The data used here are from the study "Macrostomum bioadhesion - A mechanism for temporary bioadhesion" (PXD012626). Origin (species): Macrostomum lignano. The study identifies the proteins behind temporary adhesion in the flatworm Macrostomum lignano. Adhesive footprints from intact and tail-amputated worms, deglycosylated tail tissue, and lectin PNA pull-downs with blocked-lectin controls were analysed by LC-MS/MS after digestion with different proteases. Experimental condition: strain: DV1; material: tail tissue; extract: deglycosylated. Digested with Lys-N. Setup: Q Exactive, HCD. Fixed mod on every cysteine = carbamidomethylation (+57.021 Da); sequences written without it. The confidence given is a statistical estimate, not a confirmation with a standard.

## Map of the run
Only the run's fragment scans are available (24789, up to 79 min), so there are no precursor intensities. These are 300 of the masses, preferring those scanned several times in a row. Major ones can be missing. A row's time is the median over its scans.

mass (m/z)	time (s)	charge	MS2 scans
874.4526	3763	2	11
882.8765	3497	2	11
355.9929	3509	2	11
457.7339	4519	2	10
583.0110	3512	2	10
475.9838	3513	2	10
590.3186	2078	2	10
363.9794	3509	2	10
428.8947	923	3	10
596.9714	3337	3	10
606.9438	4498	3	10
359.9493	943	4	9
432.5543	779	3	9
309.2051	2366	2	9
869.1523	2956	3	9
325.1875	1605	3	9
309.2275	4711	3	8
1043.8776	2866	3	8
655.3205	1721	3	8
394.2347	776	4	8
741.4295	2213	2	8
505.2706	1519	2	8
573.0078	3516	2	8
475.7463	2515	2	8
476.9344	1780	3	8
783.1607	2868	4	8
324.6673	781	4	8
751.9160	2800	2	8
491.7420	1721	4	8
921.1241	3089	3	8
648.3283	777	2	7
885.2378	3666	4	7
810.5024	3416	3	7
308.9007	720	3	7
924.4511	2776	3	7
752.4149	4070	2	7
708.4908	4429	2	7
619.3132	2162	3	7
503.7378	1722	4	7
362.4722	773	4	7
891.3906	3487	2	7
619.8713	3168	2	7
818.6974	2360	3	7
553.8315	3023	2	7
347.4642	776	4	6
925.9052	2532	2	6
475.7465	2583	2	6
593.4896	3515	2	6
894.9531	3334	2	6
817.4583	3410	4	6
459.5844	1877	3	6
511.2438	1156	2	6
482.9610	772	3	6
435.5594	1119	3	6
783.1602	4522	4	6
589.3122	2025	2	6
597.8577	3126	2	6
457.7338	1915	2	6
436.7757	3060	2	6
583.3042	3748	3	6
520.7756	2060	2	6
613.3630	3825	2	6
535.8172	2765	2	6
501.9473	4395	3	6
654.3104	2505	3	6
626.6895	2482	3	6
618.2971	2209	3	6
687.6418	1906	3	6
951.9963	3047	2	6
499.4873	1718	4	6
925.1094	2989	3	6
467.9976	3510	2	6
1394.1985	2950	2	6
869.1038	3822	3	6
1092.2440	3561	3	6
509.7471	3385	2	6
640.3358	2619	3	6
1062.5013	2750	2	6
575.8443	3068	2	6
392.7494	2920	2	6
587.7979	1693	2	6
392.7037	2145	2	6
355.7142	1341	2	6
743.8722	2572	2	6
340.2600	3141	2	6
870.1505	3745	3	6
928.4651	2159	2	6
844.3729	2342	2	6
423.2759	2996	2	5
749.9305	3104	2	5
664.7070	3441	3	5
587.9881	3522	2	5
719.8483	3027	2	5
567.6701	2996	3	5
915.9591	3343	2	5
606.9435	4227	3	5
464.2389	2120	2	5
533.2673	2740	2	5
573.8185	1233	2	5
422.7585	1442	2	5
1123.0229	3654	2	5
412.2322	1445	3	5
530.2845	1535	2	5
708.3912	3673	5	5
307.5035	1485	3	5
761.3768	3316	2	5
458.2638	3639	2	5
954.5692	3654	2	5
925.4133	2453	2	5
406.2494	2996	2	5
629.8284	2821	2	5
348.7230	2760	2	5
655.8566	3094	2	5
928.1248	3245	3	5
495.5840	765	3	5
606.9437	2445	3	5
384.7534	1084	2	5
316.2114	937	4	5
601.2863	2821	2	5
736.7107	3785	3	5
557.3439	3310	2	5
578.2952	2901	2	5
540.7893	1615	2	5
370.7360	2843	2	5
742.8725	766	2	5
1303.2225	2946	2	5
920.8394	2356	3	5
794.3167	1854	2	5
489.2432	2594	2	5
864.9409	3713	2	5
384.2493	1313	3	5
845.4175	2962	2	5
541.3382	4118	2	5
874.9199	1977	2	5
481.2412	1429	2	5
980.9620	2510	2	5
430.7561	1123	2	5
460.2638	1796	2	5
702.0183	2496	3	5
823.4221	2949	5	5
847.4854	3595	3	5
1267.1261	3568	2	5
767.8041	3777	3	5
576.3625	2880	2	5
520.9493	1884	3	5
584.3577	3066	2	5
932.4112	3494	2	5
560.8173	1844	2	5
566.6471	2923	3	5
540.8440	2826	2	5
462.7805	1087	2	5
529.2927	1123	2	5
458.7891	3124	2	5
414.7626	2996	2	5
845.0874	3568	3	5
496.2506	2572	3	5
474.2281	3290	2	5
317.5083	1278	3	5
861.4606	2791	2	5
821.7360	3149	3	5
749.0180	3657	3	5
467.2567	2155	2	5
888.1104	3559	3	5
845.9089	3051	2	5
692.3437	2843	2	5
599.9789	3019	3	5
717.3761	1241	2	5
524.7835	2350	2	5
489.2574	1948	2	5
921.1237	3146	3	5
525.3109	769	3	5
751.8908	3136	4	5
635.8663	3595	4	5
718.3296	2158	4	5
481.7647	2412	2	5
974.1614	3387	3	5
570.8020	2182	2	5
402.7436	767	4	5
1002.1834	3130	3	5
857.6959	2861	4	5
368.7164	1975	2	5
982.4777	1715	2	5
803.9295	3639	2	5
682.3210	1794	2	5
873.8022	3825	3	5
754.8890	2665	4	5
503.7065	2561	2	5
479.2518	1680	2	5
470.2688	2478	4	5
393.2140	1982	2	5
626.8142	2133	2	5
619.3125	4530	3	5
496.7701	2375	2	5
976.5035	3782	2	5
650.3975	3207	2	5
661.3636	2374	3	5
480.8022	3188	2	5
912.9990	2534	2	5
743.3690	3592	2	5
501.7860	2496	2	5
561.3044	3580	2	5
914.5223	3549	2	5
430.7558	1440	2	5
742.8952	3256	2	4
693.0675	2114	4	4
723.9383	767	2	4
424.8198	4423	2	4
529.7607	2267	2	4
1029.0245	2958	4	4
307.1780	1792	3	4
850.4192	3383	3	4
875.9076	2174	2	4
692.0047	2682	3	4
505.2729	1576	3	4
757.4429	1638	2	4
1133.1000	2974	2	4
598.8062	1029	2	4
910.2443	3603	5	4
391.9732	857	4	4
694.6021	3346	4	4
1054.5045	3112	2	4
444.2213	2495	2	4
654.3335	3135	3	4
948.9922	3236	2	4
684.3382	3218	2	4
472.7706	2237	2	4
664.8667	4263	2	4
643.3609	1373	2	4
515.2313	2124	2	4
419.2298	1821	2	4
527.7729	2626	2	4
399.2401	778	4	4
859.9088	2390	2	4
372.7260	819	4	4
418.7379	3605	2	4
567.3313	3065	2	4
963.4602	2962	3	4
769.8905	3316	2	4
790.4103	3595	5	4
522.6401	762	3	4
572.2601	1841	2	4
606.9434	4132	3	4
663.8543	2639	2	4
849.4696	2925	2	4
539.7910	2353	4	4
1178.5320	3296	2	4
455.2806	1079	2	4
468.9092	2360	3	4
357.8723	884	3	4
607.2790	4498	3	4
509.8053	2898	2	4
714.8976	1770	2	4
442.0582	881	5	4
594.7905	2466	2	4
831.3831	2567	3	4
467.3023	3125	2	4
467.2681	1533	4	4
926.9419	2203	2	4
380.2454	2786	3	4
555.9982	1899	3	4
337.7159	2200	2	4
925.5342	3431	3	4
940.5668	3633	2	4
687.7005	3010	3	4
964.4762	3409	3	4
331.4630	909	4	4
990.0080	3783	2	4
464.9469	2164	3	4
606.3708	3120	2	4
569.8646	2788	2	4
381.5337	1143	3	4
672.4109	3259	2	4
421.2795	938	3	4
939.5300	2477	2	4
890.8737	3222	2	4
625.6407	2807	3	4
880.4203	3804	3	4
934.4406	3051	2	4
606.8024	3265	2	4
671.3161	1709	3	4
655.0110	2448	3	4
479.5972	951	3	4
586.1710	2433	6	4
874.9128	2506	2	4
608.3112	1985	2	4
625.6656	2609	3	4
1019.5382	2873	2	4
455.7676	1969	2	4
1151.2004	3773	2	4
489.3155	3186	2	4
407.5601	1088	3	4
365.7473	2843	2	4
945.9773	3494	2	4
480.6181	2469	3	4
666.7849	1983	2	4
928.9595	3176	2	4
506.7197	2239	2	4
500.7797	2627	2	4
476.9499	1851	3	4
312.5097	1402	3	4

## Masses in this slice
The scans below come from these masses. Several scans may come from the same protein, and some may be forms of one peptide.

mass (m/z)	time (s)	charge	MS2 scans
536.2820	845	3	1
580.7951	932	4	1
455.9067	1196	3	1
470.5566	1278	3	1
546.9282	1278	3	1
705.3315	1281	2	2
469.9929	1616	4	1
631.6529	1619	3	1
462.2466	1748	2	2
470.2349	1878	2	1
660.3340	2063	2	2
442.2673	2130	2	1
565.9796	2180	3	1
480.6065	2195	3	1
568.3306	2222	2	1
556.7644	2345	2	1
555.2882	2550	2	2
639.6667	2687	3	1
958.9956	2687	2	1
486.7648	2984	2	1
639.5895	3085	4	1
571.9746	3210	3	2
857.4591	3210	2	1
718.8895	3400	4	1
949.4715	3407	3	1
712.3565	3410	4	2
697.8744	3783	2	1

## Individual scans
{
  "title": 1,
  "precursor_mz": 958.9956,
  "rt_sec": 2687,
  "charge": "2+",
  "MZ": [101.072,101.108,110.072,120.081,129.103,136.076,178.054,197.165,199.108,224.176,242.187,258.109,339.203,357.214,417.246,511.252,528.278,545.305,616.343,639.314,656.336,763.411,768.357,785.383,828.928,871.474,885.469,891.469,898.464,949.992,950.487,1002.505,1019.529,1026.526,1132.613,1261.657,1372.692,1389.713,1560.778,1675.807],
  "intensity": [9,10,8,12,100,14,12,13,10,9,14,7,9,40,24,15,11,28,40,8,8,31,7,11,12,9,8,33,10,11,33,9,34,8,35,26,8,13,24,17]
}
Explained peaks: 417.246 y3 +RLE, 545.305 y4 +Q, 616.343 y5 +A, 763.411 y6 +F, 891.469 y7 +Q, 1019.529 y8 +Q, 1132.613 y9 +L, 1261.657 y10 +E, 1389.713 y11 +Q, 1560.778 y13 +GN, 1675.807 y14 +D, 242.187 b2 +KL, 357.214 b3 +D, 528.278 b5 +GN, 656.336 b6 +Q, 785.383 b7 +E, 898.464 b8 +L, 1026.526 b9 +Q, 1372.692 b12 +QFA, 828.928 b14^2 +QR, 885.469 b15^2 +L, 1002.505 y8-17, 224.176 b2-18, 339.203 b3-18, 511.252 b5-17, 639.314 b6-17, 768.357 b7-17, 101.108 a1, 949.992 prec-18^2, 950.487 prec-17^2, 258.109 internal-QE, 101.072 Imm-Q, 120.081 Imm-F
Putative peptide: KLDGNQELQQFAQRLE (0.99)

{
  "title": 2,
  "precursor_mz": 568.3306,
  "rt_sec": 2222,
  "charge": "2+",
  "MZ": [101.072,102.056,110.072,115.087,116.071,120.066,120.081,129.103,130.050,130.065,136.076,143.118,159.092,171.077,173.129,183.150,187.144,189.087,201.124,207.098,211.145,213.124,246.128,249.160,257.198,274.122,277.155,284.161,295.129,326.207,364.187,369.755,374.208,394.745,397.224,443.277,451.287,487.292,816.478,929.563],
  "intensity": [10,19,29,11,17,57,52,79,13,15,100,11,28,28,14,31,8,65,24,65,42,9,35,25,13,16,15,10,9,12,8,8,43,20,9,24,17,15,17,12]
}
Explained peaks: 120.066 y1 +T, 207.098 y2 +S, 257.198 b2 +KK, 443.277 b3 +W, 816.478 b6 +PLY, 929.563 b7 +L, 102.056 y1-18, 189.087 y2-18, 364.187 internal-YLS, 374.208 internal-PLY, 397.224 internal-WPL, 487.292 internal-PLYL, 136.076 Imm-Y, 159.092 Imm-W
Putative peptide: KKWPLYLST (0.99)

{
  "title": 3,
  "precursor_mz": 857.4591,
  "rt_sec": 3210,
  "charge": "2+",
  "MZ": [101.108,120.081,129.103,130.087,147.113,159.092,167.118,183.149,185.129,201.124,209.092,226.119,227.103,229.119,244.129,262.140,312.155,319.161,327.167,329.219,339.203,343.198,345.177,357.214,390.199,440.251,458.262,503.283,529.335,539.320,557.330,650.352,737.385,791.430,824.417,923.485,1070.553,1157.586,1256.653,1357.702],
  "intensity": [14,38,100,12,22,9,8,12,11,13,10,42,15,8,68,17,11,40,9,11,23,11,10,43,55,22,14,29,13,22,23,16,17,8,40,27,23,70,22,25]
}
Explained peaks: 147.113 y1 +K, 262.140 y2 +D, 319.161 y3 +G, 390.199 y4 +A, 503.283 y5 +L, 650.352 y6 +F, 737.385 y7 +S, 824.417 y8 +S, 923.485 y9 +V, 1070.553 y10 +F, 1157.586 y11 +S, 1256.653 y12 +V, 1357.702 y13 +T, 244.129 b2 +KD, 357.214 b3 +I, 458.262 b4 +T, 557.330 b5 +V, 791.430 b7 +SF, 129.103 y1-18, 130.087 y1-17, 226.119 b2-18, 227.103 b2-17, 339.203 b3-18, 440.251 b4-18, 539.320 b5-18, 101.108 a1, 329.219 a3, 529.335 a5, 185.129 internal-LA, 201.124 internal-TV, 229.119 internal-DI, 120.081 Imm-F
Putative peptide: KDITVSFVSSFLAGDK (0.95)

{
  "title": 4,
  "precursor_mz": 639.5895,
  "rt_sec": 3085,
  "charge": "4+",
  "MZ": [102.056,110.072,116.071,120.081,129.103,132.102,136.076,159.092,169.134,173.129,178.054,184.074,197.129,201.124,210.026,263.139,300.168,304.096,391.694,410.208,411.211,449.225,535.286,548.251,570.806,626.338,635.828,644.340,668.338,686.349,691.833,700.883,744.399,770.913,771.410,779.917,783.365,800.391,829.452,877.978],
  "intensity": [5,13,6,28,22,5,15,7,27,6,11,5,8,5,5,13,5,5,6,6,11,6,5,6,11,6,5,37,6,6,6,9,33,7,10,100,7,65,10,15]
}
Explained peaks: 626.338 y6, 535.286 y9^2 +WTR, 570.806 y10^2 +A, 644.340 y11^2 +F, 700.883 y12^2 +I, 744.399 y13^2 +S, 779.917 y14^2 +A, 829.452 y15^2 +V, 877.978 y16^2 +P, 300.168 b3 +KGN, 686.349 b7, 800.391 b8 +N, 449.225 b9^2 +P, 635.828 y11-17^2, 770.913 y14-18^2, 771.410 y14-17^2, 668.338 b7-18, 783.365 b8-17, 391.694 b8-18^2, 169.134 internal-PV-28, 173.129 internal-SI-28, 197.129 internal-PV, 201.124 internal-SI, 110.072 Imm-H, 120.081 Imm-F, 159.092 Imm-W
Putative peptide: KGNPTSTNPVASIFAWTRGLSHRG via the M+1 peak (0.90)

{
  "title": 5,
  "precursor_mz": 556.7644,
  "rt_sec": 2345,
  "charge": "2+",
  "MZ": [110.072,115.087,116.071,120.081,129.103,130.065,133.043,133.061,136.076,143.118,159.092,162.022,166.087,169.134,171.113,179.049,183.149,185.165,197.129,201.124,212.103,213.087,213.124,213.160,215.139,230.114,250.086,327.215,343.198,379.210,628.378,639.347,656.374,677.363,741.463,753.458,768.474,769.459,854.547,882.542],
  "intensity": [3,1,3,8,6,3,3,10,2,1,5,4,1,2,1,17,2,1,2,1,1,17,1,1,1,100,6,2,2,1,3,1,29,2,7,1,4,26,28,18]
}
Explained peaks: 179.049 y1 +C, 250.086 y2 +A, 677.363 b7, 120.081 Imm-F, 133.043 Imm-C(cam), 159.092 Imm-W
Putative peptide: KSTGGFVWAC (0.75)

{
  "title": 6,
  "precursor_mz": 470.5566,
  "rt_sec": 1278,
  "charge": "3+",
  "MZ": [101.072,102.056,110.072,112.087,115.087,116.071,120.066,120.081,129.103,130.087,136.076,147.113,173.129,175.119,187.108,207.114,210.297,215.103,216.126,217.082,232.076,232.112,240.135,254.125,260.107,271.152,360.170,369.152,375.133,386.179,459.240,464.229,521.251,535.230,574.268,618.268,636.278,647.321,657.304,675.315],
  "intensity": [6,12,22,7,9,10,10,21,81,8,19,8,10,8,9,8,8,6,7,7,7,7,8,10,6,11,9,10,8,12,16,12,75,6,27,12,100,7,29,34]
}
Explained peaks: 120.066 y1 +T, 464.229 y4 +GRM, 521.251 y5 +G, 636.278 y6 +D, 360.170 b3 +KAC, 459.240 b4 +V, 574.268 b5 +D, 675.315 b6 +T, 102.056 y1-18, 618.268 y6-18, 657.304 b6-18, 647.321 a6, 187.108 internal-VD-28, 215.103 internal-VD, 217.082 internal-DT, 232.076 internal-AC, 232.112 internal-CV-28, 260.107 internal-CV, 271.152 internal-GGR, 375.133 internal-CVD, 386.179 internal-DGGR, 112.087 Imm-R-17
Putative peptide: KACVDTVDGGRMT (0.99)

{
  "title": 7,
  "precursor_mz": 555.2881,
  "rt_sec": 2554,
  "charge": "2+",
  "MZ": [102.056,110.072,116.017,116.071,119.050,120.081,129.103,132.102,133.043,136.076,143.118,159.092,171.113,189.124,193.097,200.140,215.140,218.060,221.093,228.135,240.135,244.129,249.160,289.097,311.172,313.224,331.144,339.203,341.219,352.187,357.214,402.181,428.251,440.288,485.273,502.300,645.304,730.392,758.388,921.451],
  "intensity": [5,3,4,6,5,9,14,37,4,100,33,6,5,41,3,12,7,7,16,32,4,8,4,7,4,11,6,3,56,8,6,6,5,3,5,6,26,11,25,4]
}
Explained peaks: 132.102 y1 +L, 189.124 y2 +G, 352.187 y3 +Y, 244.129 b2 +KD, 357.214 b3 +L, 428.251 b4 +A, 485.273 b5 +G, 645.304 b6 +C, 758.388 b7 +I, 921.451 b8 +Y, 171.113 y2-18, 339.203 b3-18, 730.392 a7, 193.097 internal-YG-28, 218.060 internal-GC, 221.093 internal-YG, 289.097 internal-AGC, 331.144 internal-GCI, 402.181 internal-LAGC, 133.043 Imm-C(cam), 136.076 Imm-Y
Putative peptide: KDLAGCIYGL (0.99)

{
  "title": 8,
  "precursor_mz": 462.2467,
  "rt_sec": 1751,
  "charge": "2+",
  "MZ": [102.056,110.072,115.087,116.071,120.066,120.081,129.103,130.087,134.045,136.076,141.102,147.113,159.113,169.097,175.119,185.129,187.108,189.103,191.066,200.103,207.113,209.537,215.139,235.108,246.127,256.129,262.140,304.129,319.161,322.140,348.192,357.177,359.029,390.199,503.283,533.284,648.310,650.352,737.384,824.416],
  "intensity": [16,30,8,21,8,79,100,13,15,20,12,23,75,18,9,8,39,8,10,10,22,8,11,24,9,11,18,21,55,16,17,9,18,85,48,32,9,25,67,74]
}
Relative to scan 3, this peptide measures about 790.42 Da lighter. Recurring here: scan 3's y1, y2, y3, y4, y5, y6, y7 and y8.
Explained peaks: 147.113 y1 +K, 262.140 y2 +D, 319.161 y3 +G, 390.199 y4 +A, 503.283 y5 +L, 650.352 y6 +F, 737.384 y7 +S, 824.416 y8 +S, 187.108 b2 +VS, 129.103 y1-18, 130.087 y1-17, 169.097 b2-18, 256.129 b3-18, 159.113 a2, 185.129 internal-LA, 207.113 internal-SF-28, 235.108 internal-SF, 304.129 internal-SSF-18, 322.140 internal-SSF, 348.192 internal-SFL, 357.177 internal-LAGD, 120.081 Imm-F
Putative peptide: VSSFLAGDK (0.99)

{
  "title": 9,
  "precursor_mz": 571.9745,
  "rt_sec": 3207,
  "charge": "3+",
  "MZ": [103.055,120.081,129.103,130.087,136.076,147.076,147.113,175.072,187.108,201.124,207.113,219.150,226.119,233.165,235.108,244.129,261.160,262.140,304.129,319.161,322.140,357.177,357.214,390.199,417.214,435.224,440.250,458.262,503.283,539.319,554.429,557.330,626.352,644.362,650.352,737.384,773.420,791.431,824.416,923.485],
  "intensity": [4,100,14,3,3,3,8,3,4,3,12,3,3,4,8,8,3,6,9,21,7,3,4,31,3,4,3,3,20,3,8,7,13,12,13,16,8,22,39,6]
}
Same neutral mass as scan 3, in a different charge state and at about the same time. The peaks in common include that scan's y2, y3, y4, y5, y6, y7, y8 and y9.
Explained peaks: 147.113 y1 +K, 262.140 y2 +D, 319.161 y3 +G, 390.199 y4 +A, 503.283 y5 +L, 650.352 y6 +F, 737.384 y7 +S, 824.416 y8 +S, 923.485 y9 +V, 244.129 b2 +KD, 357.214 b3 +I, 458.262 b4 +T, 557.330 b5 +V, 644.362 b6 +S, 791.431 b7 +F, 129.103 y1-18, 130.087 y1-17, 226.119 b2-18, 440.250 b4-18, 539.319 b5-18, 626.352 b6-18, 773.420 b7-18, 147.076 internal-SS-28, 175.072 internal-SS, 187.108 internal-VS, 201.124 internal-TV, 207.113 internal-SF-28, 233.165 internal-FL-28, 235.108 internal-SF, 261.160 internal-FL, 304.129 internal-SSF-18, 322.140 internal-SSF, 357.177 internal-LAGD, 435.224 internal-TVSF, 120.081 Imm-F
Putative peptide: KDITVSFVSSFLAGDK (0.99)

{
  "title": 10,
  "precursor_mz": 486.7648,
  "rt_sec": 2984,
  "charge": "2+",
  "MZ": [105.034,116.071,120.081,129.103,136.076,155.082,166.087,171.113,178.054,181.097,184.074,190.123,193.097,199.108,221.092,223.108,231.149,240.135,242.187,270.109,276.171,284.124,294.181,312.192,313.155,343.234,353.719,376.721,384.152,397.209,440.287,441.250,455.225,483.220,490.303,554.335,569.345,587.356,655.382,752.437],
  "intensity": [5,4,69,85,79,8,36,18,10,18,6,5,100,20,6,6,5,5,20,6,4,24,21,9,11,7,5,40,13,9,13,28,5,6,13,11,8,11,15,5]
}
Explained peaks: none made
Putative peptide: no confident match

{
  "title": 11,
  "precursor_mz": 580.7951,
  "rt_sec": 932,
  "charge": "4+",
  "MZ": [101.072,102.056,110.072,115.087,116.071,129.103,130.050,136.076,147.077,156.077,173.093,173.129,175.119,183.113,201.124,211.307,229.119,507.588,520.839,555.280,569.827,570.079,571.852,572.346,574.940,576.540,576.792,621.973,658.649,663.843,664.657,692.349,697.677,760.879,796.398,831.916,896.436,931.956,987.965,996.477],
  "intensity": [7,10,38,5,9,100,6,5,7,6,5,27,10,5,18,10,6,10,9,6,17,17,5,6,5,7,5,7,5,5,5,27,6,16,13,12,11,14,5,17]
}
Explained peaks: 147.077 y1 +Q, 663.843 y10^2, 692.349 y11^2 +G, 760.879 y12^2 +H, 507.588 y12^3, 796.398 y13^2 +A, 831.916 y14^2 +A, 896.436 y15^2 +E, 931.956 y16^2 +A, 996.477 y17^2 +E, 664.657 y17^3, 697.677 y18^3 +V, 130.050 y1-17, 987.965 y17-17^2, 576.540 prec-17^4, 173.129 internal-TV-28, 183.113 internal-TV-18, 201.124 internal-TV, 229.119 internal-VE, 101.072 Imm-Q, 102.056 Imm-E, 110.072 Imm-H, 136.076 Imm-Y, 576.792 prec-17^4 isotope
Putative peptide: KTVEAEAAHGTVTRHYREHQ (0.99)

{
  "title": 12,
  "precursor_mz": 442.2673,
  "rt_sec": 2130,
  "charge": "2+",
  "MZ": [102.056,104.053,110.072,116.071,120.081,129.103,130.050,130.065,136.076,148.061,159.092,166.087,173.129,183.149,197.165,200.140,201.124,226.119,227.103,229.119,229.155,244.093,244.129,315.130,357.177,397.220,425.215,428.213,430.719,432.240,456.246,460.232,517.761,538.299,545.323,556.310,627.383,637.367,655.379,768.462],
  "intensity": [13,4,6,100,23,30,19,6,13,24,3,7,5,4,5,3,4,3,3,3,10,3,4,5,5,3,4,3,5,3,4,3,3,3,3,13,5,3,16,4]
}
Explained peaks: 116.071 y1 +P, 229.155 y2 +L, 200.140 b2 +KA, 556.310 b5 +QDL, 655.379 b6 +V, 768.462 b7 +L, 425.215 b4-18, 538.299 b5-18, 637.367 b6-18, 627.383 a6, 201.124 internal-DL-28, 229.119 internal-DL, 244.093 internal-QD, 315.130 internal-AQD, 357.177 internal-QDL, 428.213 internal-AQDL, 456.246 internal-QDLV
Putative peptide: KAQDLVLP (0.75)

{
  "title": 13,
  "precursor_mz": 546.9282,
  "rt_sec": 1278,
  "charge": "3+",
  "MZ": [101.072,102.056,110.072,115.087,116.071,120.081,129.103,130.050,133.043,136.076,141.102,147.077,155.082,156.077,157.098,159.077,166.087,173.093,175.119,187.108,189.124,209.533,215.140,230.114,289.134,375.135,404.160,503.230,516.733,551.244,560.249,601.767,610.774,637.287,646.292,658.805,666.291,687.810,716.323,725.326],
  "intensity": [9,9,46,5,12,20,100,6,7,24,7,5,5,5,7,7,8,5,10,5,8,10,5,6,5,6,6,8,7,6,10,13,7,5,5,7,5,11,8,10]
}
Explained peaks: 189.124 y2 +VA, 289.134 b2 +KC, 404.160 b3 +D, 503.230 b4 +V, 666.291 b5 +Y, 516.733 b8^2 +TQH, 560.249 b9^2 +S, 610.774 b10^2 +T, 646.292 b11^2 +A, 725.326 b13^2 +TG, 551.244 b9-18^2, 601.767 b10-18^2, 637.287 b11-18^2, 687.810 b12-18^2, 716.323 b13-18^2, 129.103 internal-GV-28, 155.082 internal-TA-18, 157.098 internal-GV, 159.077 internal-TG, 173.093 internal-TA, 230.114 internal-TQ, 375.135 internal-CDV, 101.072 Imm-Q, 110.072 Imm-H, 133.043 Imm-C(cam), 136.076 Imm-Y
Putative peptide: KCDVYTQHSTATGVA via the M+1 peak (0.99)

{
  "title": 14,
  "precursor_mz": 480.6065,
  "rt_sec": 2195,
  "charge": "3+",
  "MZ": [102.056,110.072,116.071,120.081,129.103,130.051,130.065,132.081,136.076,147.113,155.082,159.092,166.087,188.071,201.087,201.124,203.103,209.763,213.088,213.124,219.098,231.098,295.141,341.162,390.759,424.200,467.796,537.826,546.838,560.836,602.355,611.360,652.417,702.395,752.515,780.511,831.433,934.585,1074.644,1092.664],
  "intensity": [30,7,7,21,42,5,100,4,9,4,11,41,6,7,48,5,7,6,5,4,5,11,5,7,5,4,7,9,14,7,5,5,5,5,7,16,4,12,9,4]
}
Explained peaks: 219.098 y2 +EA, 780.511 b7, 390.759 b7^2, 934.585 b9 +PG, 467.796 b9^2, 560.836 b10^2 +W, 611.360 b11^2 +T, 201.087 y2-18, 602.355 b11-18^2, 752.515 a7, 341.162 internal-PGW, 102.056 Imm-E, 159.092 Imm-W
Putative peptide: KSVPRLVPGWTEA (0.90)

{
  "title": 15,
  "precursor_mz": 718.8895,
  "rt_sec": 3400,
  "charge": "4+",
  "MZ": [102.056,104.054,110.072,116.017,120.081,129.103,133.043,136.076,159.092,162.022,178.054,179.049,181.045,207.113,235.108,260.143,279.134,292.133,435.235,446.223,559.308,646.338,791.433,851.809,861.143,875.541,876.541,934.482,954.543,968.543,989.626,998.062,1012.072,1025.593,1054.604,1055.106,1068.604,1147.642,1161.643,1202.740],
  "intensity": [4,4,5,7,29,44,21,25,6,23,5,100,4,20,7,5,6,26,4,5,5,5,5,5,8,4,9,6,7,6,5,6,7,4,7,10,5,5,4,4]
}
Explained peaks: 179.049 y1 +C, 292.133 y2 +I, 934.482 y7, 260.143 b2 +KM, 446.223 b3 +W, 559.308 b4 +L, 646.338 b5 +S, 861.143 b23^3, 102.056 Imm-E, 104.054 Imm-M, 120.081 Imm-F, 133.043 Imm-C(cam), 159.092 Imm-W
Putative peptide: KMWLSPNGTIRNILGGTVFREPIIC (0.90)

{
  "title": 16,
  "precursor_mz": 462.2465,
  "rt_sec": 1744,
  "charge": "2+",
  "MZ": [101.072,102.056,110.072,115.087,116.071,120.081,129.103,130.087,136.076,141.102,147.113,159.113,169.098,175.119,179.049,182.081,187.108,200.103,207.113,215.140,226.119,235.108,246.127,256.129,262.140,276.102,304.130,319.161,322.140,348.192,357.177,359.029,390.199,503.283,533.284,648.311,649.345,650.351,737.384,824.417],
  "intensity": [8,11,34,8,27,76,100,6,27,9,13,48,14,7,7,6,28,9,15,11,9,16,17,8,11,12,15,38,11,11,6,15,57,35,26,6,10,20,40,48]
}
The same precursor as scan 8 and at about the same time. Recurring here: that scan's y1, y2, y3, y4, y5, y6, y7 and y8.
Explained peaks: 147.113 y1 +K, 262.140 y2 +D, 319.161 y3 +G, 390.199 y4 +A, 503.283 y5 +L, 650.351 y6 +F, 737.384 y7 +S, 824.417 y8 +S, 187.108 b2 +VS, 129.103 y1-18, 130.087 y1-17, 169.098 b2-18, 256.129 b3-18, 159.113 a2, 207.113 internal-SF-28, 235.108 internal-SF, 304.130 internal-SSF-18, 322.140 internal-SSF, 348.192 internal-SFL, 357.177 internal-LAGD, 120.081 Imm-F
Putative peptide: VSSFLAGDK (0.99)

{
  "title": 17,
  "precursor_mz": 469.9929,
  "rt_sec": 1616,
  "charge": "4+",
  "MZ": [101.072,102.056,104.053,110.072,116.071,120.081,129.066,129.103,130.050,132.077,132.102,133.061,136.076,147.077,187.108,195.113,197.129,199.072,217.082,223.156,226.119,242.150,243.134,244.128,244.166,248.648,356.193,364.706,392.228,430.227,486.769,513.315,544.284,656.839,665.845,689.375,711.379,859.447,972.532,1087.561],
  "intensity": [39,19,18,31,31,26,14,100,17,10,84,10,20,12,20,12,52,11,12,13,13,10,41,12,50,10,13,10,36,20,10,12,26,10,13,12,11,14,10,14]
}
Explained peaks: 132.102 y1 +L, 513.315 b4, 364.706 b6^2 +QS, 859.447 b7 +M, 430.227 b7^2, 972.532 b8 +I, 486.769 b8^2, 1087.561 b9 +D, 544.284 b9^2, 665.845 b11^2 +KD, 242.150 y2-18, 243.134 y2-17, 248.648 b4-17^2, 711.379 b6-17, 356.193 b6-17^2, 656.839 b11-18^2, 101.072 Imm-Q, 102.056 Imm-E, 104.053 Imm-M
Putative peptide: KIRDQSMIDKDSEAQL (0.90)

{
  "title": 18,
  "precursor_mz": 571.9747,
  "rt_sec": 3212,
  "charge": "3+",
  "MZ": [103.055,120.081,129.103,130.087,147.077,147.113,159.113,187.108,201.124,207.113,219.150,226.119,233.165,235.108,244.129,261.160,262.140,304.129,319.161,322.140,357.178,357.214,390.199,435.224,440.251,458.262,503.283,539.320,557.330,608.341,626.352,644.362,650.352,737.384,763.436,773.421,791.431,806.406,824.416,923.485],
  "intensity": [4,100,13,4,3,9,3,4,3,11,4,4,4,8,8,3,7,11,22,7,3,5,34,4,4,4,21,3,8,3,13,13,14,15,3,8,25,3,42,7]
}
Same precursor as scan 9 and at about the same time. Recurring here: that scan's y2, y3, y4, y5, y6, y7, y8 and y9.
Explained peaks: 147.113 y1 +K, 262.140 y2 +D, 319.161 y3 +G, 390.199 y4 +A, 503.283 y5 +L, 650.352 y6 +F, 737.384 y7 +S, 824.416 y8 +S, 923.485 y9 +V, 244.129 b2 +KD, 357.214 b3 +I, 458.262 b4 +T, 557.330 b5 +V, 644.362 b6 +S, 791.431 b7 +F, 129.103 y1-18, 130.087 y1-17, 806.406 y8-18, 226.119 b2-18, 440.251 b4-18, 539.320 b5-18, 626.352 b6-18, 773.421 b7-18, 763.436 a7, 159.113 internal-VS-28, 187.108 internal-VS, 201.124 internal-TV, 207.113 internal-SF-28, 233.165 internal-FL-28, 235.108 internal-SF, 261.160 internal-FL, 304.129 internal-SSF-18, 322.140 internal-SSF, 357.178 internal-LAGD, 435.224 internal-TVSF, 120.081 Imm-F
Putative peptide: KDITVSFVSSFLAGDK (0.99)

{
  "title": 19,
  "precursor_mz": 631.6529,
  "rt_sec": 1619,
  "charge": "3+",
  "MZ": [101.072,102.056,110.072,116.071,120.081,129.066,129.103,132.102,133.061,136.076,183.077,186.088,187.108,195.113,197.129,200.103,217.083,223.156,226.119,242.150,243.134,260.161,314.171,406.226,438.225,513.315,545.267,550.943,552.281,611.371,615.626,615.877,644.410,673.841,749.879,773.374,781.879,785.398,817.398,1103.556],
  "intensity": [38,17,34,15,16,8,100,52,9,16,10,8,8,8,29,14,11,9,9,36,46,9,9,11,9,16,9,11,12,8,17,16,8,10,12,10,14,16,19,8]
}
Relative to scan 17, the neutral mass is about 15.99 Da heavier. Recurring here: that scan's b4 and y1. Shifted by that mass, divided by the ion's charge: scan 17's b7^2 to 438.225, b9 to 1103.556, b9^2 to 552.281, b11^2 to 673.841.
Explained peaks: 132.102 y1 +L, 260.161 y2 +Q, 513.315 b4, 438.225 b7^2 +QSM(+15.99), 1103.556 b9 +ID, 552.281 b9^2, 673.841 b11^2 +KD, 781.879 b13^2 +SE, 817.398 b14^2 +A, 242.150 y2-18, 243.134 y2-17, 314.171 y3-17, 773.374 y7-17, 101.072 Imm-Q, 102.056 Imm-E
Putative peptide: KIRDQSM(+15.99)IDKDSEAQL (0.90)

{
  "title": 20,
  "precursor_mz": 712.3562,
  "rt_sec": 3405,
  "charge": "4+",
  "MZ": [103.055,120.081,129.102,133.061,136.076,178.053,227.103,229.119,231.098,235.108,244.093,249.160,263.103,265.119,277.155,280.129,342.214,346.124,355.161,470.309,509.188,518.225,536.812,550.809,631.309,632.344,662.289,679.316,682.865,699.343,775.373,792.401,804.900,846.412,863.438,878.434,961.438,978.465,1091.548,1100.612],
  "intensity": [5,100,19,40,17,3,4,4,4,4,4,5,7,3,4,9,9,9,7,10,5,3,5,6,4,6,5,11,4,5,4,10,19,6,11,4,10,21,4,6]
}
Explained peaks: 133.061 y1 +N, 280.129 y2 +F, 679.316 y5 +RDQ, 792.401 y6 +I, 863.438 y7 +A, 978.465 y8 +D, 1091.548 y9 +L, 342.214 b3 +KNV, 470.309 b4 +K, 1100.612 b9, 550.809 b9^2, 632.344 b10^2 +Y, 682.865 b11^2 +T, 804.900 b13^2 +ED, 878.434 b14^2 +F, 263.103 y2-17, 662.289 y5-17, 775.373 y6-17, 846.412 y7-17, 961.438 y8-17, 227.103 internal-PE, 229.119 internal-LD, 231.098 internal-TE, 244.093 internal-DQ, 249.160 internal-YL-28, 265.119 internal-YT, 277.155 internal-YL, 346.124 internal-TED, 355.161 internal-PEQ, 509.188 internal-YTED, 518.225 internal-PEQY, 631.309 internal-PEQYL, 120.081 Imm-F, 136.076 Imm-Y
Putative peptide: KNVKPEQYLYTEDFLDAIRDQFN (0.99)

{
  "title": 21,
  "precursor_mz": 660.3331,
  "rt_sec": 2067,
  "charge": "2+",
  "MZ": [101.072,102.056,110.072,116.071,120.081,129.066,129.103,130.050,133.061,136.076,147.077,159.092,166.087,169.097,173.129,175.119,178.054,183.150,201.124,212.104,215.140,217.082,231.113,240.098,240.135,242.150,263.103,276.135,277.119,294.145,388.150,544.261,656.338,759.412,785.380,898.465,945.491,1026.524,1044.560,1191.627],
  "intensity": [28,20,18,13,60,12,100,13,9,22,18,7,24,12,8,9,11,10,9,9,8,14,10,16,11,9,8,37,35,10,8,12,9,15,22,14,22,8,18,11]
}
Against scan 1, the neutral mass is about 597.33 Da lighter. Recurring here: scan 1's b6, b7, b8 and b9. Moved by the same mass: scan 1's y6 to 166.087 (y1 here), y7 to 294.145 (y2 here).
Explained peaks: 166.087 y1 +F, 294.145 y2 +Q, 656.338 b6, 785.380 b7 +E, 898.465 b8 +L, 1026.524 b9 +Q, 276.135 y2-18, 277.119 y2-17, 101.072 Imm-Q, 102.056 Imm-E, 120.081 Imm-F
Putative peptide: KLDGNQELQQF (0.99)

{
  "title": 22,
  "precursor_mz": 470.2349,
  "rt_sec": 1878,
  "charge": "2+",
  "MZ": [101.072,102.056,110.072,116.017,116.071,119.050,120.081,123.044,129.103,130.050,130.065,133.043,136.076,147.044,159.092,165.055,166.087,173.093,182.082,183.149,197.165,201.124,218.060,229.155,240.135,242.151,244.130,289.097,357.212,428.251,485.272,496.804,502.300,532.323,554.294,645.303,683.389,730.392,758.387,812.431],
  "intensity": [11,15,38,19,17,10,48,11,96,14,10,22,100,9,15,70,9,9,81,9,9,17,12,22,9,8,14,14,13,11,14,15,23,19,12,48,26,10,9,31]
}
Compared with scan 7, the neutral mass is about 170.11 Da lighter. Shared peaks include scan 7's b2, b3, b4, b5, b6 and b7. Moved by the same mass: that scan's y3 to 182.082 (y1 here).
Explained peaks: 182.082 y1 +Y, 244.130 b2 +KD, 357.212 b3 +L, 428.251 b4 +A, 485.272 b5 +G, 645.303 b6 +C, 758.387 b7 +I, 730.392 a7, 242.151 internal-LAG, 289.097 internal-AGC, 133.043 Imm-C(cam), 136.076 Imm-Y
Putative peptide: KDLAGCIY (0.99)

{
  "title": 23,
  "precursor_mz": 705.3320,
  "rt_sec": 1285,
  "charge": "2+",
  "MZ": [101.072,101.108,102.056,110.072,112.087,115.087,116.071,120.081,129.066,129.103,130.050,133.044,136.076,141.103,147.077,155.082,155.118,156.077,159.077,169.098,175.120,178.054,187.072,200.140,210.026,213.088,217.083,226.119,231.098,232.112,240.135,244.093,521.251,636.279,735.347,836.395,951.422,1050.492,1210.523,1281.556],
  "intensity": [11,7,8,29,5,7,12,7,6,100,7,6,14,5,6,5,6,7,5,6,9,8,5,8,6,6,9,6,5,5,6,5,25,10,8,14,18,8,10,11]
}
Explained peaks: 521.251 y5, 636.279 y6 +D, 735.347 y7 +V, 836.395 y8 +T, 951.422 y9 +D, 1050.492 y10 +V, 1210.523 y11 +C, 1281.556 y12 +A, 200.140 b2 +KA, 102.056 y1-18, 101.108 a1, 112.087 Imm-R-17, 133.044 Imm-C(cam)
Putative peptide: KACVDTVDGGRMT (0.99)

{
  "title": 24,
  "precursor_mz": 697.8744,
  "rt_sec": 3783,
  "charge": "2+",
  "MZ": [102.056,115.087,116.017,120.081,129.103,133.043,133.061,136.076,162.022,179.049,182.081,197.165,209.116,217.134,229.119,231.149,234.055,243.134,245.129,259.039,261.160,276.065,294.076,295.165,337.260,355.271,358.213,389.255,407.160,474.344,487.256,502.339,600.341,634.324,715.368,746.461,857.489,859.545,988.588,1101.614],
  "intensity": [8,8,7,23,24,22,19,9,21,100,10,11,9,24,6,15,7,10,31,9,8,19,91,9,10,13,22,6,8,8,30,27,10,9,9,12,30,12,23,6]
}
Explained peaks: 179.049 y1 +C, 294.076 y2 +D, 407.160 y3 +I, 355.271 b3 +KLI, 502.339 b4 +F, 746.461 b6 +PF, 859.545 b7 +L, 988.588 b8 +E, 276.065 y2-18, 337.260 b3-18, 600.341 b10-17^2, 474.344 a4, 217.134 internal-FP-28, 229.119 internal-ID, 243.134 internal-LE, 245.129 internal-FP, 261.160 internal-IF, 358.213 internal-IFP, 487.256 internal-PFLE, 715.368 internal-PFLEID, 102.056 Imm-E, 120.081 Imm-F, 133.043 Imm-C(cam)
Putative peptide: KLIFPFLEIDC (0.99)

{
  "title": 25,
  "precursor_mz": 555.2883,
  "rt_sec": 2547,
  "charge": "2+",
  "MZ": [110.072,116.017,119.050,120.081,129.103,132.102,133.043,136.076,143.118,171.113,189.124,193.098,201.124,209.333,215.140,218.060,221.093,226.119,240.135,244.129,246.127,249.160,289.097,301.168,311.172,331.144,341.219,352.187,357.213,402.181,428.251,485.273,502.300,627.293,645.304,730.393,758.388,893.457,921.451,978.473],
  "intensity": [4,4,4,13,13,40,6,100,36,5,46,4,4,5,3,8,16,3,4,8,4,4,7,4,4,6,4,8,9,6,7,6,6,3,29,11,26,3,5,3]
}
The same precursor as scan 7 and at about the same time. The peaks in common include that scan's b4, b5, b6, b7, b8, y1, y2 and y3.
Explained peaks: 132.102 y1 +L, 189.124 y2 +G, 352.187 y3 +Y, 244.129 b2 +KD, 357.213 b3 +L, 428.251 b4 +A, 485.273 b5 +G, 645.304 b6 +C, 758.388 b7 +I, 921.451 b8 +Y, 978.473 b9 +G, 171.113 y2-18, 226.119 b2-18, 627.293 b6-18, 730.393 a7, 893.457 a8, 193.098 internal-YG-28, 218.060 internal-GC, 221.093 internal-YG, 289.097 internal-AGC, 331.144 internal-GCI, 402.181 internal-LAGC, 133.043 Imm-C(cam), 136.076 Imm-Y
Putative peptide: KDLAGCIYGL (0.99)

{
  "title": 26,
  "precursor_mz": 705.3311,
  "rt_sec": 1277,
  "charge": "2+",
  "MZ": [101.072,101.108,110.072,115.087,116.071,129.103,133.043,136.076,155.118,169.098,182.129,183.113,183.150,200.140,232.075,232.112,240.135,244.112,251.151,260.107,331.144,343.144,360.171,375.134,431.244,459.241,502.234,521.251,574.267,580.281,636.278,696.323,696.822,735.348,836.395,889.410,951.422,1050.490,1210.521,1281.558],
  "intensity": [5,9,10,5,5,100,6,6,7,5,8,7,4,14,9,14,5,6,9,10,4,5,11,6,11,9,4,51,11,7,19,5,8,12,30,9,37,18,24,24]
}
Same neutral mass as scan 6, at another charge and at about the same time. Recurring here: scan 6's b3, b4, b5, y5 and y6.
Explained peaks: 521.251 y5, 636.278 y6 +D, 735.348 y7 +V, 836.395 y8 +T, 951.422 y9 +D, 1050.490 y10 +V, 1210.521 y11 +C, 1281.558 y12 +A, 200.140 b2 +KA, 360.171 b3 +C, 459.241 b4 +V, 574.267 b5 +D, 889.410 b8 +TVD, 502.234 b10^2 +GG, 580.281 b11^2 +R, 182.129 b2-18, 183.113 b2-17, 343.144 b3-17, 101.108 a1, 431.244 a4, 696.323 prec-18^2, 696.822 prec-17^2, 232.075 internal-AC, 232.112 internal-CV-28, 260.107 internal-CV, 331.144 internal-ACV, 375.134 internal-CVD, 133.043 Imm-C(cam)
Putative peptide: KACVDTVDGGRMT (0.99)

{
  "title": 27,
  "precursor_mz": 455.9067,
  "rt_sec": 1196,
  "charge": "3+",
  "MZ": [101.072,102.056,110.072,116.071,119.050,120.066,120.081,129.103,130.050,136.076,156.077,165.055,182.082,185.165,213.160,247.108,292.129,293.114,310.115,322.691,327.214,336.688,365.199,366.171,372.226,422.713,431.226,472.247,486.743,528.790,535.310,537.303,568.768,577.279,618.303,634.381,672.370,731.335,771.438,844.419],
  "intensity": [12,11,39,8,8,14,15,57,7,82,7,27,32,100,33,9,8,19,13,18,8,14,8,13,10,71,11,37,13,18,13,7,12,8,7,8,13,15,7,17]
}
Explained peaks: 182.082 y1 +Y, 577.279 y10^2, 213.160 b2 +IV, 528.790 b10^2, 292.129 y2-18, 293.114 y2-17, 568.768 y10-17^2, 618.303 y11-17^2, 185.165 a2, 310.115 internal-HGD, 327.214 internal-IGR, 101.072 Imm-Q, 110.072 Imm-H, 136.076 Imm-Y
Putative peptide: IVIGRHAHGDQY (0.90)

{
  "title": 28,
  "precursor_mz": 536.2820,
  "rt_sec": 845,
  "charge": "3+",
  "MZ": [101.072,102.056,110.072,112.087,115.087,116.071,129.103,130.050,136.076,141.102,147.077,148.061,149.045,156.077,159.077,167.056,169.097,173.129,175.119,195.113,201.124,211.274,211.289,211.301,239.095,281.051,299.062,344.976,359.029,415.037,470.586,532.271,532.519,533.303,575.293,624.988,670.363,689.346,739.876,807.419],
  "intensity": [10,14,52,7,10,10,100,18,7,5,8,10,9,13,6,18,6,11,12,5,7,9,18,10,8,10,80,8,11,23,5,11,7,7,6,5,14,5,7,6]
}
Explained peaks: 156.077 y1 +H, 670.363 y6, 807.419 y7 +H, 575.293 y11^2, 689.346 y13^2 +VE, 739.876 y14^2 +T, 102.056 Imm-E, 110.072 Imm-H, 112.087 Imm-R-17
Putative peptide: KTVEAEAAHGTVTRH (0.90)

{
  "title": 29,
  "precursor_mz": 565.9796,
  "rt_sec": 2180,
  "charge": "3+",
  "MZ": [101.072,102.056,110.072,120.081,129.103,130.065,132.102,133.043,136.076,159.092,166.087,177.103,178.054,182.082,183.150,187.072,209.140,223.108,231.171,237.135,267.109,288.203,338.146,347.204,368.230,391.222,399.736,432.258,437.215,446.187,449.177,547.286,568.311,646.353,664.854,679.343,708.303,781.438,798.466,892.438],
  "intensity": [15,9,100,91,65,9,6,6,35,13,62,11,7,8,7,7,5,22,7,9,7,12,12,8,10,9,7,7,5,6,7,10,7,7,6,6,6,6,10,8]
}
Explained peaks: 132.102 y1 +L, 231.171 y2 +V, 368.230 y3 +H, 568.311 y5 +AE, 798.466 b6, 399.736 b6^2, 664.854 b11^2, 679.343 y6-17, 781.438 b6-17, 391.222 b6-17^2, 338.146 internal-AEH, 437.215 internal-AEHV, 446.187 internal-DTTQ, 101.072 Imm-Q, 102.056 Imm-E, 110.072 Imm-H, 159.092 Imm-W
Putative peptide: KVRIWDTTQAEHVL (0.90)

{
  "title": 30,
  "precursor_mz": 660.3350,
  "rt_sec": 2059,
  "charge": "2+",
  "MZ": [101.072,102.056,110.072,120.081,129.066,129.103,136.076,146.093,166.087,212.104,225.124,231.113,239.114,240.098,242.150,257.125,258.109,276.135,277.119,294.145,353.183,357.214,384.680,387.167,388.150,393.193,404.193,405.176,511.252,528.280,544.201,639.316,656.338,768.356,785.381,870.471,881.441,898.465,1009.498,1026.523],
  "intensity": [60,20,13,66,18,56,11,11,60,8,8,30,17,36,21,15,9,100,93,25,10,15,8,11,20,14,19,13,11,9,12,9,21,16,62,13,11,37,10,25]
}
The same precursor as scan 21 and at about the same time. Recurring here: that scan's b6, b7, b8, b9, y1 and y2.
Explained peaks: 166.087 y1 +F, 294.145 y2 +Q, 357.214 b3 +KLD, 528.280 b5 +GN, 656.338 b6 +Q, 785.381 b7 +E, 393.193 b7^2, 898.465 b8 +L, 1026.523 b9 +Q, 276.135 y2-18, 277.119 y2-17, 404.193 y3-18, 405.176 y3-17, 511.252 b5-17, 639.316 b6-17, 768.356 b7-17, 384.680 b7-17^2, 881.441 b8-17, 1009.498 b9-17, 870.471 a8, 240.098 internal-QE-18, 242.150 internal-LQ, 257.125 internal-QQ, 258.109 internal-QE, 101.072 Imm-Q, 102.056 Imm-E, 120.081 Imm-F
Putative peptide: KLDGNQELQQF (0.99)

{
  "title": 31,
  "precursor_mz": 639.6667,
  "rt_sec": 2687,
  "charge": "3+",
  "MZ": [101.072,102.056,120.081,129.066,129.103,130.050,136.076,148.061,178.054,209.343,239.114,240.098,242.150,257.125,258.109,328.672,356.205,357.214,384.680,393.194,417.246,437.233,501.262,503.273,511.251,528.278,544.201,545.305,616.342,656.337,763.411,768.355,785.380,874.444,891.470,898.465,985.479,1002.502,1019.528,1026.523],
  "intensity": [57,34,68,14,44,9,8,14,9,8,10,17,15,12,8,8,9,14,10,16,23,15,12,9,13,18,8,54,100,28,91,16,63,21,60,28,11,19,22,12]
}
Same neutral mass as scan 1, in a different charge state and at about the same time. Shared peaks include scan 1's b8, b9, y3, y4, y5, y6, y7 and y8.
Explained peaks: 148.061 y1 +E, 417.246 y3 +RL, 545.305 y4 +Q, 616.342 y5 +A, 763.411 y6 +F, 891.470 y7 +Q, 1019.528 y8 +Q, 357.214 b3 +KLD, 528.278 b5 +GN, 656.337 b6 +Q, 328.672 b6^2, 785.380 b7 +E, 393.194 b7^2, 898.465 b8 +L, 1026.523 b9 +Q, 130.050 y1-18, 874.444 y7-17, 437.233 y7-18^2, 1002.502 y8-17, 501.262 y8-18^2, 511.251 b5-17, 768.355 b7-17, 384.680 b7-17^2, 240.098 internal-QE-18, 242.150 internal-LQ, 257.125 internal-QQ, 258.109 internal-QE, 356.205 internal-AQR, 503.273 internal-FAQR, 101.072 Imm-Q, 102.056 Imm-E, 120.081 Imm-F
Putative peptide: KLDGNQELQQFAQRLE (0.99)

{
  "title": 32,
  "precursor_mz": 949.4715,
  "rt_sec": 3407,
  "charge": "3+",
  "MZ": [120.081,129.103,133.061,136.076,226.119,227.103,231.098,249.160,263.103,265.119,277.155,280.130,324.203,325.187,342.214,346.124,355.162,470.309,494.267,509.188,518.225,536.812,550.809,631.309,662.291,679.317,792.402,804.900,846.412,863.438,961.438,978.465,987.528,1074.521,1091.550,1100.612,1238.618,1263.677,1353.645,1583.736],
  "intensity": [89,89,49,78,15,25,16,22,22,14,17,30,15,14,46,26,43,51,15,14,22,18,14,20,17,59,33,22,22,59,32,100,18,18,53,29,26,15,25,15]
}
The same neutral mass as scan 20, in a different charge state and at about the same time. The peaks in common include that scan's b13^2, y1, y2, y5, y6, y7, y8 and y9.
Explained peaks: 133.061 y1 +N, 280.130 y2 +F, 679.317 y5 +RDQ, 792.402 y6 +I, 863.438 y7 +A, 978.465 y8 +D, 1091.550 y9 +L, 1238.618 y10 +F, 1353.645 y11 +D, 1583.736 y13 +TE, 342.214 b3 +KNV, 470.309 b4 +K, 987.528 b8, 494.267 b8^2, 1100.612 b9 +L, 550.809 b9^2, 1263.677 b10 +Y, 804.900 b13^2 +TED, 263.103 y2-17, 662.291 y5-17, 846.412 y7-17, 961.438 y8-17, 1074.521 y9-17, 226.119 b2-17, 324.203 b3-18, 325.187 b3-17, 227.103 internal-PE, 231.098 internal-TE, 249.160 internal-YL-28, 265.119 internal-YT, 277.155 internal-YL, 346.124 internal-TED, 355.162 internal-PEQ, 509.188 internal-YTED, 518.225 internal-PEQY, 631.309 internal-PEQYL, 120.081 Imm-F, 136.076 Imm-Y
Putative peptide: KNVKPEQYLYTEDFLDAIRDQFN (0.99)

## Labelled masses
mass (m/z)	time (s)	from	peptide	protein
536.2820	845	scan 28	KTVEAEAAHGTVTRH	isocitrate dehydrogenase (NADP(+)) (A0A1I8IEN0)
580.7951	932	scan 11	KTVEAEAAHGTVTRHYREHQ	isocitrate dehydrogenase (NADP(+)) (A0A1I8IEN0)
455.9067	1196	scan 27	IVIGRHAHGDQY	isocitrate dehydrogenase (NADP(+)) (A0A1I8IEN0)
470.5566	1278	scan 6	KACVDTVDGGRMT	isocitrate dehydrogenase (NADP(+)) (A0A1I8IEN0)
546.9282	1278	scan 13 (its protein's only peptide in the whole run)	KCDVYTQHSTATGVA via the M+1 peak	Actin-interacting protein 1 (A0A267GUK4) (rests on one peptide)
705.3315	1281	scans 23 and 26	KACVDTVDGGRMT	isocitrate dehydrogenase (NADP(+)) (A0A1I8IEN0)
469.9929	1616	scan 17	KIRDQSMIDKDSEAQL	ATP synthase subunit alpha (A0A1I8I806)
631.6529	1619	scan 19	KIRDQSM(+15.99)IDKDSEAQL	ATP synthase subunit alpha (A0A1I8I806)
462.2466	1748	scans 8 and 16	VSSFLAGDK	ATP synthase subunit alpha (A0A1I8I806)
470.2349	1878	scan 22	KDLAGCIY	isocitrate dehydrogenase (NADP(+)) (A0A1I8IEN0)
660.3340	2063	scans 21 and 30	KLDGNQELQQF	isocitrate dehydrogenase (NADP(+)) (A0A1I8IEN0)
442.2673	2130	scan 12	KAQDLVLP (uncertain)	isocitrate dehydrogenase (NADP(+)) (A0A1I8IEN0), if the peptide is right
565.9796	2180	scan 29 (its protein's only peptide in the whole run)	KVRIWDTTQAEHVL	Actin-interacting protein 1 (A0A267GUK4) (rests on one peptide)
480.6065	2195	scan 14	KSVPRLVPGWTEA	isocitrate dehydrogenase (NADP(+)) (A0A1I8IEN0)
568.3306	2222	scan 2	KKWPLYLST	isocitrate dehydrogenase (NADP(+)) (A0A1I8IEN0)
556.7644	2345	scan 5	KSTGGFVWAC (uncertain)	isocitrate dehydrogenase (NADP(+)) (A0A1I8IEN0), if the peptide is right
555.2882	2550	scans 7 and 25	KDLAGCIYGL	isocitrate dehydrogenase (NADP(+)) (A0A1I8IEN0)
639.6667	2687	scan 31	KLDGNQELQQFAQRLE	isocitrate dehydrogenase (NADP(+)) (A0A1I8IEN0)
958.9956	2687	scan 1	KLDGNQELQQFAQRLE	isocitrate dehydrogenase (NADP(+)) (A0A1I8IEN0)
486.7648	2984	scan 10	unknown	-
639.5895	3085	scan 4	KGNPTSTNPVASIFAWTRGLSHRG via the M+1 peak	isocitrate dehydrogenase (NADP(+)) (A0A1I8IEN0)
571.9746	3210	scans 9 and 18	KDITVSFVSSFLAGDK	ATP synthase subunit alpha (A0A1I8I806)
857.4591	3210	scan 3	KDITVSFVSSFLAGDK	ATP synthase subunit alpha (A0A1I8I806)
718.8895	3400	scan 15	KMWLSPNGTIRNILGGTVFREPIIC	isocitrate dehydrogenase (NADP(+)) (A0A1I8IEN0)
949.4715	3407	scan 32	KNVKPEQYLYTEDFLDAIRDQFN	isocitrate dehydrogenase (NADP(+)) (A0A1I8IEN0)
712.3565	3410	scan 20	KNVKPEQYLYTEDFLDAIRDQFN	isocitrate dehydrogenase (NADP(+)) (A0A1I8IEN0)
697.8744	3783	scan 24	KLIFPFLEIDC	isocitrate dehydrogenase (NADP(+)) (A0A1I8IEN0)

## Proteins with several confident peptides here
- Scans 1, 2, 4, 6, 7, 11, 14, 15, 20, 21, 22, 23, 24, 25, 26, 27, 28, 30, 31 and 32: 14 peptides of isocitrate dehydrogenase (NADP(+)) (A0A1I8IEN0). These scans cover residues 136-146, 197-246, 310-318 and 408-513 of its 832 residues. Scans 5 and 12 may belong here too.
- Scans 3, 8, 9, 16, 17, 18 and 19: 3 peptides of ATP synthase subunit alpha (A0A1I8I806). These scans cover residues 955-986 of its 986 residues.
- Scans 13 and 29: 2 peptides of Actin-interacting protein 1 (BOX15_Mlig006413g1, A0A267GUK4). These scans cover residues 50-64 and 81-94 of its 606 residues.